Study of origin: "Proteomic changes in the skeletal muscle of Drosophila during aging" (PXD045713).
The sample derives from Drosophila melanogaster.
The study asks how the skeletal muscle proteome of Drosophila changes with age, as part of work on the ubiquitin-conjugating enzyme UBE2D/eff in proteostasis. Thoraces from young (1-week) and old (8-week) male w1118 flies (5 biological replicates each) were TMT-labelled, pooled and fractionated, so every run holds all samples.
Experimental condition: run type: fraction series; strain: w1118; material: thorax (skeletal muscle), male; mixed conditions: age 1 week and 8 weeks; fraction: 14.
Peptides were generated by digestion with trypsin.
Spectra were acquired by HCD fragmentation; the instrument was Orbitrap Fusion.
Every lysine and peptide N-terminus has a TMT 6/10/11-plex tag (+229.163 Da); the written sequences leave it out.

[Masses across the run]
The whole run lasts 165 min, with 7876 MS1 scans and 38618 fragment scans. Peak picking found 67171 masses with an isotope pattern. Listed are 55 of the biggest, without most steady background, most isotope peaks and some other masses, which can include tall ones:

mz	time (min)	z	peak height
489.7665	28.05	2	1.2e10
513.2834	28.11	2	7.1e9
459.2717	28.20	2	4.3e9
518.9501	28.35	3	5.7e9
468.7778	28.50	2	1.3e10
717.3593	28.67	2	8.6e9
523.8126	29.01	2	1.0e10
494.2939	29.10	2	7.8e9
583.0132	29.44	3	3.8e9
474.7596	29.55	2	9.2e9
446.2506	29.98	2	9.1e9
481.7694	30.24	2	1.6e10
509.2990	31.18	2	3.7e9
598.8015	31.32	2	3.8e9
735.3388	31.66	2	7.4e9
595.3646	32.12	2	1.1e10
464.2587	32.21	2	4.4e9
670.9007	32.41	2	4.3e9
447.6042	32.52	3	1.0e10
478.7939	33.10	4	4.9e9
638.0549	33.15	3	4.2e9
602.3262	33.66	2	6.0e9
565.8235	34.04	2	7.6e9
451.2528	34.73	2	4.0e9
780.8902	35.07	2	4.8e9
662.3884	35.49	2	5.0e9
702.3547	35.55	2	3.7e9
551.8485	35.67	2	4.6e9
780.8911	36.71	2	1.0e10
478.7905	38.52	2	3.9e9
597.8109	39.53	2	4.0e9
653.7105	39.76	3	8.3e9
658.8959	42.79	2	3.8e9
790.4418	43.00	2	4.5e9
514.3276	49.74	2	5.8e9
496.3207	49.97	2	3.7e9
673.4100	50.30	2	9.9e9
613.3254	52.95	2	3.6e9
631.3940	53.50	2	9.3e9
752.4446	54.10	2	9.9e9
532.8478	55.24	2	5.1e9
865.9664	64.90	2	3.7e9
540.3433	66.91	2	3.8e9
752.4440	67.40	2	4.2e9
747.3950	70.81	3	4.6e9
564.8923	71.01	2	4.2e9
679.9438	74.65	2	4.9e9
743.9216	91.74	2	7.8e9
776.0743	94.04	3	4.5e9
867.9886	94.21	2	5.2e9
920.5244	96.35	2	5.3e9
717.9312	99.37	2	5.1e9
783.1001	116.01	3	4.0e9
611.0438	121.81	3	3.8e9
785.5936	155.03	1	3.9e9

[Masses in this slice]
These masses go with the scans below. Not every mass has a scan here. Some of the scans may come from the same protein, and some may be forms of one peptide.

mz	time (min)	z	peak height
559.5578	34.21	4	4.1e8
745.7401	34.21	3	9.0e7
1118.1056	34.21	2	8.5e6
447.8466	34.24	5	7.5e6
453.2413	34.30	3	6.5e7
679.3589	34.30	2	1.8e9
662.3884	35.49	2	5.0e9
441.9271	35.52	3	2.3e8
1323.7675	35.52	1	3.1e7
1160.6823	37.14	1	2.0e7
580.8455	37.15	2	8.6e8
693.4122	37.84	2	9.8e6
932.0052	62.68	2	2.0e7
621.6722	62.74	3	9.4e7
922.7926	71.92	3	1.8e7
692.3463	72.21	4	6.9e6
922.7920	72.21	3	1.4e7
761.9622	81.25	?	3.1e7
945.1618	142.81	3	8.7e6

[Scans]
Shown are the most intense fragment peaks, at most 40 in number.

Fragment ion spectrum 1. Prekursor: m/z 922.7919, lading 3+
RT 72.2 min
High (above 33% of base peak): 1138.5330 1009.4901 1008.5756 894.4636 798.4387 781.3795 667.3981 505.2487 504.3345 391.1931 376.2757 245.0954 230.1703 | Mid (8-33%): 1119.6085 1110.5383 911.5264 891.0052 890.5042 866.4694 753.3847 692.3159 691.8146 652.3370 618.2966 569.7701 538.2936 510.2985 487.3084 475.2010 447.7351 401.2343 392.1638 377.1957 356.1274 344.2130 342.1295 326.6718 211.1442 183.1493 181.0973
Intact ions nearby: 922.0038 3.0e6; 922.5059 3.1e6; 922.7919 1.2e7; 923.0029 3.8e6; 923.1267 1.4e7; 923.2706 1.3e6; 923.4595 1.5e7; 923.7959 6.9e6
Candidate sequences: {"NGHNEIDEPM[+15.9949]FTQPLMYQK": "secure"}
From: 2-oxoglutarate dehydrogenase, mitochondrial (Ogdh1, A8JNU6)
Peak identities: y1 = 376.2757 | y2 = 504.3345 | y3 = 667.3981 | y4 = 798.4387 | y5 = 911.5264 | y6 = 1008.5756 | b1 = 344.2130 | b2 = 401.2343 | b3 = 538.2936 | b4 = 652.3370 | b4(2+) = 326.6718 | b5 = 781.3795 | b5(2+) = 391.1931 | b6 = 894.4636 | b6(2+) = 447.7351 | b7 = 1009.4901 | b7(2+) = 505.2487 | b8 = 1138.5330 | b8(2+) = 569.7701 | b9(2+) = 618.2966 | b10(2+) = 691.8146 | y2-17 = 487.3084 | y7-17 = 1119.6085 | a3 = 510.2985 | a5 = 753.3847 | a6 = 866.4694 | a8 = 1110.5383 | internal-PL-28 = 183.1493 | internal-PL = 211.1442 | internal-PM[+15.9949] = 245.0954 | internal-DEP = 342.1295 | internal-PM[+15.9949]F = 392.1638 | intact tag = 230.1703 | b10(2+) iso1 = 692.3159

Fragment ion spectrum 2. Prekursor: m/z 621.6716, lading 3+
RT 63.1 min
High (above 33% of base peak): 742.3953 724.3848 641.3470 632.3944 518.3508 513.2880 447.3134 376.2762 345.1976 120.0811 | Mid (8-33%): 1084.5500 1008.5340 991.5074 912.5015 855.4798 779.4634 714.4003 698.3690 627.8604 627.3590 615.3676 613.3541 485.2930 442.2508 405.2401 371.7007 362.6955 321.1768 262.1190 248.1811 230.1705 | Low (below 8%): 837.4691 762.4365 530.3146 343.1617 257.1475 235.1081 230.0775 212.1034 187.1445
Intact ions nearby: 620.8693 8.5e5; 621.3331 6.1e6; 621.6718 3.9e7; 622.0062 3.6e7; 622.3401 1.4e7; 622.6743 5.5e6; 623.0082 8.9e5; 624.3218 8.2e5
Candidate sequences: {"DPAQTLGGDFNAAK": "secure"}
From: 2-oxoglutarate dehydrogenase, mitochondrial (Ogdh1, A8JNU6)
Peak identities: y1 = 376.2762 | y2 = 447.3134 | y3 = 518.3508 | y4 = 632.3944 | y5 = 779.4634 | y8 = 1008.5340 | b1 = 345.1976 | b2 = 442.2508 | b3 = 513.2880 | b4 = 641.3470 | b5 = 742.3953 | b6 = 855.4798 | b7 = 912.5015 | b9 = 1084.5500 | y4-17 = 615.3676 | y5-17 = 762.4365 | y8-17 = 991.5074 | b5-18 = 724.3848 | b6-18 = 837.4691 | a3 = 485.2930 | a4 = 613.3541 | a5 = 714.4003 | internal-GGD = 230.0775 | internal-FN = 262.1190 | internal-LGGD = 343.1617 | F immonium = 120.0811 | intact tag = 230.1705

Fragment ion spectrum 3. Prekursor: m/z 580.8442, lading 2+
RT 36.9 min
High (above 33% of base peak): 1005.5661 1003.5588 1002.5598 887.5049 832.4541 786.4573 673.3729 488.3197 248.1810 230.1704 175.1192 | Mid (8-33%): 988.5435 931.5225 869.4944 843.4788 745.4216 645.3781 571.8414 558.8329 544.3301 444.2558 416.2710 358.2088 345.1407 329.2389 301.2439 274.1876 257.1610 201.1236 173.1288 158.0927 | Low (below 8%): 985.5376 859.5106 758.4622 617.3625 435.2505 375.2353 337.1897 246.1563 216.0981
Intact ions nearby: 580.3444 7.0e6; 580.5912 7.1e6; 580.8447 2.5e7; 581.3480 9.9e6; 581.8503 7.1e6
Candidate sequences: {"VSQELTVR": "secure"}
From: Prohibitin 1 (Phb1, P24156)
Peak identities: y1 = 175.1192 | y2 = 274.1876 | y3 = 375.2353 | y4 = 488.3197 | y5 = 617.3625 | y6 = 745.4216 | y7 = 832.4541 | b1 = 329.2389 | b2 = 416.2710 | b3 = 544.3301 | b4 = 673.3729 | b5 = 786.4573 | b6 = 887.5049 | y1-17 = 158.0927 | y2-17 = 257.1610 | y3-17 = 358.2088 | b6-18 = 869.4944 | a1 = 301.2439 | a4 = 645.3781 | a5 = 758.4622 | a6 = 859.5106 | precursor-18(2+) = 571.8414 | internal-TV-28 = 173.1288 | internal-TV = 201.1236 | internal-SQ = 216.0981 | internal-SQE = 345.1407 | intact tag = 230.1704

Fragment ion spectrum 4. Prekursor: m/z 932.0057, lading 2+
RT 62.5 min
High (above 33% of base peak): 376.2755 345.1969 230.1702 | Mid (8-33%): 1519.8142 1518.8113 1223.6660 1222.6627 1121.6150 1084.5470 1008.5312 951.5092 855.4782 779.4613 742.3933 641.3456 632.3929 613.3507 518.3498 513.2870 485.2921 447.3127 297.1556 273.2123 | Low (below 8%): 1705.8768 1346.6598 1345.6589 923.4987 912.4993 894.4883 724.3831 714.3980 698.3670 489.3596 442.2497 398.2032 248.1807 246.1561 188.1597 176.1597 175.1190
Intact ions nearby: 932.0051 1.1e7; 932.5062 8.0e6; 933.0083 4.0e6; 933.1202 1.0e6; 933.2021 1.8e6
The same neutral mass as scan 2, in a different charge state. Shared peaks include that scan's b7, b9, y1, y2, y3, y4, y5 and y8.
Candidate sequences: {"DPAQTLGGDFNAAK": "secure"}
From: 2-oxoglutarate dehydrogenase, mitochondrial (Ogdh1, A8JNU6)
Peak identities: y1 = 376.2755 | y2 = 447.3127 | y3 = 518.3498 | y4 = 632.3929 | y5 = 779.4613 | y6 = 894.4883 | y7 = 951.5092 | y8 = 1008.5312 | y9 = 1121.6150 | y10 = 1222.6627 | y13 = 1518.8113 | b1 = 345.1969 | b2 = 442.2497 | b3 = 513.2870 | b4 = 641.3456 | b5 = 742.3933 | b6 = 855.4782 | b7 = 912.4993 | b9 = 1084.5470 | b11 = 1345.6589 | b5-18 = 724.3831 | a3 = 485.2921 | a4 = 613.3507 | a5 = 714.3980 | precursor-17(2+) = 923.4987 | internal-PAQ = 297.1556 | internal-PAQT = 398.2032 | intact tag = 230.1702 | y10 iso1 = 1223.6660 | b11 iso1 = 1346.6598 | y13 iso1 = 1519.8142

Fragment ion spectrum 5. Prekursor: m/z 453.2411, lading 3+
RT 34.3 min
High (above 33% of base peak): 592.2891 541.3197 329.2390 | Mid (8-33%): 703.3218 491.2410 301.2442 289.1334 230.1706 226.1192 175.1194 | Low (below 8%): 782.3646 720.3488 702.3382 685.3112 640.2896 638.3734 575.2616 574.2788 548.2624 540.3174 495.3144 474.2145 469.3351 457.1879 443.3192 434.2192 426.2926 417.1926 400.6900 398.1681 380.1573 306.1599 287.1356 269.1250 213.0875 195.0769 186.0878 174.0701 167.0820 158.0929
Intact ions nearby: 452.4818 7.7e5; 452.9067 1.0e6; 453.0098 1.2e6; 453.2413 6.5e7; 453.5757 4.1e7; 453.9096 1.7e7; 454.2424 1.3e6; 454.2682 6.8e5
Candidate sequences: {"VPDPQTGQMR": "secure"}
From: Proline dehydrogenase 1, mitochondrial (slgA, Q04499)
Peak identities: y1 = 175.1194 | y2 = 306.1599 | y3 = 434.2192 | y4 = 491.2410 | y5 = 592.2891 | y6 = 720.3488 | b1 = 329.2390 | b2 = 426.2926 | b3 = 541.3197 | b4 = 638.3734 | y1-17 = 158.0929 | y2-17 = 289.1334 | y3-17 = 417.1926 | y4-17 = 474.2145 | y5-18 = 574.2788 | y5-17 = 575.2616 | y6-18 = 702.3382 | y6-17 = 703.3218 | y7-17(2+) = 400.6900 | a1 = 301.2442 | internal-GQ = 186.0878 | internal-PD = 213.0875 | internal-PQ = 226.1192 | internal-QTG-18 = 269.1250 | internal-QTG = 287.1356 | intact tag = 230.1706

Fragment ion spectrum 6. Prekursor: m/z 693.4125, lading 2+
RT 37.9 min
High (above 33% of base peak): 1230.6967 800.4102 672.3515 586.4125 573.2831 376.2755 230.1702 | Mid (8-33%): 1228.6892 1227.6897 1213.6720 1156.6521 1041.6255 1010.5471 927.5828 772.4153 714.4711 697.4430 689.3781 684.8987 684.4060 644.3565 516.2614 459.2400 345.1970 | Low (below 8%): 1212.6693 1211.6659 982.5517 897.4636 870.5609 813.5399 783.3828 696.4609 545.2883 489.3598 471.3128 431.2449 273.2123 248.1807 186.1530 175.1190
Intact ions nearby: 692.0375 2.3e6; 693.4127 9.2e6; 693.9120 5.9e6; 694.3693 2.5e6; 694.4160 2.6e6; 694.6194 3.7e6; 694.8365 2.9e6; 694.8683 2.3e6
Candidate sequences: {"DNGGVQPLK": "secure"}
From: LD24646p (pch2, Q8SX76)
Peak identities: y1 = 376.2755 | y2 = 489.3598 | y3 = 586.4125 | y4 = 714.4711 | y5 = 813.5399 | y6 = 870.5609 | y7 = 927.5828 | y8 = 1041.6255 | b1 = 345.1970 | b2 = 459.2400 | b3 = 516.2614 | b4 = 573.2831 | b5 = 672.3515 | b6 = 800.4102 | b7 = 897.4636 | b8 = 1010.5471 | y4-18 = 696.4609 | y4-17 = 697.4430 | b6-17 = 783.3828 | a2 = 431.2449 | a4 = 545.2883 | a5 = 644.3565 | a6 = 772.4153 | a8 = 982.5517 | precursor-18(2+) = 684.4060 | precursor-17(2+) = 684.8987 | intact tag = 230.1702

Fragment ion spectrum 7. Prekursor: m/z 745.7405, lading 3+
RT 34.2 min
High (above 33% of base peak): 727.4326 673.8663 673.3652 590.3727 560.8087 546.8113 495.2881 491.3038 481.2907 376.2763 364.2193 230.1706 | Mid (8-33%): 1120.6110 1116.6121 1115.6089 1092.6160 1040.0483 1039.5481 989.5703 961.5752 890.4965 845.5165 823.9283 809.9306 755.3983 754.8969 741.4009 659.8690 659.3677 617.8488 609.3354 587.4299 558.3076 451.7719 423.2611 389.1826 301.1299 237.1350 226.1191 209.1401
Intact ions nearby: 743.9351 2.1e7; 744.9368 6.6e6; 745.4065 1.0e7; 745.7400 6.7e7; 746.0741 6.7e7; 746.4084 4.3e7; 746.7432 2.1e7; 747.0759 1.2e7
Candidate sequences: {"KEEGSMPQYHVDK": "secure"}
From: Proline dehydrogenase 1, mitochondrial (slgA, Q04499)
Peak identities: y1 = 376.2763 | y2 = 491.3038 | y3 = 590.3727 | y4 = 727.4326 | y4(2+) = 364.2193 | y5 = 890.4965 | y7 = 1115.6089 | y7(2+) = 558.3076 | b1 = 587.4299 | b3 = 845.5165 | b3(2+) = 423.2611 | b4(2+) = 451.7719 | b5 = 989.5703 | b5(2+) = 495.2881 | b6 = 1120.6110 | b6(2+) = 560.8087 | b7(2+) = 609.3354 | b8(2+) = 673.3652 | b9(2+) = 754.8969 | a5 = 961.5752 | a6 = 1092.6160 | internal-HV-28 = 209.1401 | internal-PQ = 226.1191 | internal-HV = 237.1350 | internal-YH = 301.1299 | internal-PQY = 389.1826 | intact tag = 230.1706 | b8(2+) iso1 = 673.8663 | b9(2+) iso1 = 755.3983 | y7 iso1 = 1116.6121

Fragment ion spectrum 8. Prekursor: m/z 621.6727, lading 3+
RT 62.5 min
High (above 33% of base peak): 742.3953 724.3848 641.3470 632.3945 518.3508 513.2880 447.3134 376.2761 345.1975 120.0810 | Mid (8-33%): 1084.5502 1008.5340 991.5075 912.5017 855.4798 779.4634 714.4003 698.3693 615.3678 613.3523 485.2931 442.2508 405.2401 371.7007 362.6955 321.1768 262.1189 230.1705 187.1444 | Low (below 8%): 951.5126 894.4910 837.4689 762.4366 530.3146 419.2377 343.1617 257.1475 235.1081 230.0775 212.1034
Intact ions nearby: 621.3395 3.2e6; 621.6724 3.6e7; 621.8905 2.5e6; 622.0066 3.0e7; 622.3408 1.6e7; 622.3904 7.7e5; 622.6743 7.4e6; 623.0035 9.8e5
Same neutral mass as scan 4, at another charge and at about the same time. Recurring here: scan 4's y1, y2, y3, y4, y5, y6, y7 and y8.
Candidate sequences: {"DPAQTLGGDFNAAK": "secure"}
From: 2-oxoglutarate dehydrogenase, mitochondrial (Ogdh1, A8JNU6)
Peak identities: y1 = 376.2761 | y2 = 447.3134 | y3 = 518.3508 | y4 = 632.3945 | y5 = 779.4634 | y6 = 894.4910 | y7 = 951.5126 | y8 = 1008.5340 | b1 = 345.1975 | b2 = 442.2508 | b3 = 513.2880 | b4 = 641.3470 | b5 = 742.3953 | b6 = 855.4798 | b7 = 912.5017 | b9 = 1084.5502 | y4-17 = 615.3678 | y5-17 = 762.4366 | y8-17 = 991.5075 | b5-18 = 724.3848 | b6-18 = 837.4689 | a3 = 485.2931 | a4 = 613.3523 | a5 = 714.4003 | internal-GGD = 230.0775 | internal-FN = 262.1189 | internal-LGGD = 343.1617 | F immonium = 120.0810 | intact tag = 230.1705

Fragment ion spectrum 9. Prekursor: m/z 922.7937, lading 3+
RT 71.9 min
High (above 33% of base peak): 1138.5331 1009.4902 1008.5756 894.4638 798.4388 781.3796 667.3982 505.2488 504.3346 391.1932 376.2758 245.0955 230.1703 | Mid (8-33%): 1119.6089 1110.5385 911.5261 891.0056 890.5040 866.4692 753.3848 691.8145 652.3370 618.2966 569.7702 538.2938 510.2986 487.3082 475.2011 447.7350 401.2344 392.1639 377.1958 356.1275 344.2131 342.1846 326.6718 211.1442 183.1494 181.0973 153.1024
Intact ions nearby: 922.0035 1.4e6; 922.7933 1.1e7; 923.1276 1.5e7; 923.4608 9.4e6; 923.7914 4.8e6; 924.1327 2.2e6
Same precursor as scan 1 and at about the same time. Recurring here: that scan's b9(2+), b10(2+), y1, y2, y3, y4, y5 and y6.
Candidate sequences: {"NGHNEIDEPM[+15.9949]FTQPLMYQK": "secure"}
From: 2-oxoglutarate dehydrogenase, mitochondrial (Ogdh1, A8JNU6)
Peak identities: y1 = 376.2758 | y2 = 504.3346 | y3 = 667.3982 | y4 = 798.4388 | y5 = 911.5261 | y6 = 1008.5756 | b1 = 344.2131 | b2 = 401.2344 | b3 = 538.2938 | b4 = 652.3370 | b4(2+) = 326.6718 | b5 = 781.3796 | b5(2+) = 391.1932 | b6 = 894.4638 | b6(2+) = 447.7350 | b7 = 1009.4902 | b7(2+) = 505.2488 | b8 = 1138.5331 | b8(2+) = 569.7702 | b9(2+) = 618.2966 | b10(2+) = 691.8145 | y2-17 = 487.3082 | y7-17 = 1119.6089 | a3 = 510.2986 | a5 = 753.3848 | a6 = 866.4692 | a8 = 1110.5385 | internal-PL-28 = 183.1494 | internal-PL = 211.1442 | internal-PM[+15.9949] = 245.0955 | internal-PLM = 342.1846 | internal-PM[+15.9949]F = 392.1639 | intact tag = 230.1703

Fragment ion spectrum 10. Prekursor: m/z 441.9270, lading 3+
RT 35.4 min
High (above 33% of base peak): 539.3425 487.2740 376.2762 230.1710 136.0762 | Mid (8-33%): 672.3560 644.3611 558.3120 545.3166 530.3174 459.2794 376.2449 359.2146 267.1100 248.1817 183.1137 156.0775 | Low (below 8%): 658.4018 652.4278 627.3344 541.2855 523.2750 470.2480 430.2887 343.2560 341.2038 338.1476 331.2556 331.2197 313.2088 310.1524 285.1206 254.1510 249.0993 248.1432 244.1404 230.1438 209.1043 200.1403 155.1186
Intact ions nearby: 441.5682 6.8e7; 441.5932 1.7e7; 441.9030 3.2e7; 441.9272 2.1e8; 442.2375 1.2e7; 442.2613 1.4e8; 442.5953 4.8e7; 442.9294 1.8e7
Candidate sequences: {"EQANLYK": "secure"}
From: 2-oxoglutarate dehydrogenase, mitochondrial (Ogdh1, A8JNU6)
Peak identities: y1 = 376.2762 | y2 = 539.3425 | y3 = 652.4278 | b1 = 359.2146 | b2 = 487.2740 | b3 = 558.3120 | b4 = 672.3560 | b2-17 = 470.2480 | b3-17 = 541.2855 | a1 = 331.2197 | a2 = 459.2794 | a3 = 530.3174 | a4 = 644.3611 | Y immonium = 136.0762 | intact tag = 230.1710

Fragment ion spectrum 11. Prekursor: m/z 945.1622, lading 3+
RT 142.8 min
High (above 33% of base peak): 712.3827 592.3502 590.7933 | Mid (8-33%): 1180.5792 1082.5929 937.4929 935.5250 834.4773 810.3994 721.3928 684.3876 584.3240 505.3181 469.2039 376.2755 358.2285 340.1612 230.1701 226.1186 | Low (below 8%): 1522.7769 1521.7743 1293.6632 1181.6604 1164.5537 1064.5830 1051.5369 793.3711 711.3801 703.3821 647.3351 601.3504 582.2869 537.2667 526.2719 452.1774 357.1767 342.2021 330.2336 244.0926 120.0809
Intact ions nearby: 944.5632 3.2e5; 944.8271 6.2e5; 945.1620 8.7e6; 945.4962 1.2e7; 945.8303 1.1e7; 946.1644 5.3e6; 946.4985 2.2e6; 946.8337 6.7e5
Candidate sequences: {"QPEQPQNELLDMVFTLESEK": "secure"}
From: FI14705p (CG5376-RA, F3YDD3)
Peak identities: y1 = 376.2755 | y2 = 505.3181 | y3 = 592.3502 | y4 = 721.3928 | y5 = 834.4773 | y6 = 935.5250 | y7 = 1082.5929 | y8 = 1181.6604 | b1 = 358.2285 | b3 = 584.3240 | b4 = 712.3827 | b6 = 937.4929 | b7 = 1051.5369 | b8 = 1180.5792 | b9 = 1293.6632 | b11 = 1521.7743 | y4-18 = 703.3821 | y7-18 = 1064.5830 | a1 = 330.2336 | a4 = 684.3876 | internal-QP = 226.1186 | internal-NE = 244.0926 | internal-PQN = 340.1612 | internal-LLD = 342.2021 | internal-NEL = 357.1767 | internal-PQNE = 469.2039 | internal-PQNEL = 582.2869 | F immonium = 120.0809 | intact tag = 230.1701 | b11 iso1 = 1522.7769

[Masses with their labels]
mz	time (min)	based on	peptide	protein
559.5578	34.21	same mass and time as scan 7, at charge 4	KEEGSMPQYHVDK	slgA
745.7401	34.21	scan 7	KEEGSMPQYHVDK	slgA
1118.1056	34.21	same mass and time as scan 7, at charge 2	KEEGSMPQYHVDK	slgA
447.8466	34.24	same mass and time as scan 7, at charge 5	KEEGSMPQYHVDK	slgA
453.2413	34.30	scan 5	VPDPQTGQMR	slgA
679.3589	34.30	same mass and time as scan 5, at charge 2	VPDPQTGQMR	slgA
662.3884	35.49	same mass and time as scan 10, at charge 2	EQANLYK	Ogdh1
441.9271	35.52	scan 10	EQANLYK	Ogdh1
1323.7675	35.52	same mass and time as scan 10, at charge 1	EQANLYK	Ogdh1
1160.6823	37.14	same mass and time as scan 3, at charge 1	VSQELTVR	Phb1
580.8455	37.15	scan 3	VSQELTVR	Phb1
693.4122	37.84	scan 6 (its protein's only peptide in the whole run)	DNGGVQPLK	pch2 (rests on one peptide)
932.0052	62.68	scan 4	DPAQTLGGDFNAAK	Ogdh1
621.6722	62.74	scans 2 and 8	DPAQTLGGDFNAAK	Ogdh1
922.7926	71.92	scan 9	NGHNEIDEPM[+15.9949]FTQPLMYQK	Ogdh1
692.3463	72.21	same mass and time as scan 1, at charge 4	NGHNEIDEPM[+15.9949]FTQPLMYQK	Ogdh1
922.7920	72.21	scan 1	NGHNEIDEPM[+15.9949]FTQPLMYQK	Ogdh1
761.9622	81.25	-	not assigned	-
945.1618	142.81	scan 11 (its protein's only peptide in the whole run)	QPEQPQNELLDMVFTLESEK	FI14705p (F3YDD3) (rests on one peptide)

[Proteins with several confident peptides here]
- Scans 1, 2, 4, 8, 9 and 10: 3 peptides of 2-oxoglutarate dehydrogenase, mitochondrial (Ogdh1, A8JNU6). These scans cover residues 505-523, 935-941 and 1027-1040 of its 1105 residues.
- Scans 5 and 7: 2 peptides of Proline dehydrogenase 1, mitochondrial (slgA, Q04499). These scans cover residues 234-246 and 401-410 of its 681 residues.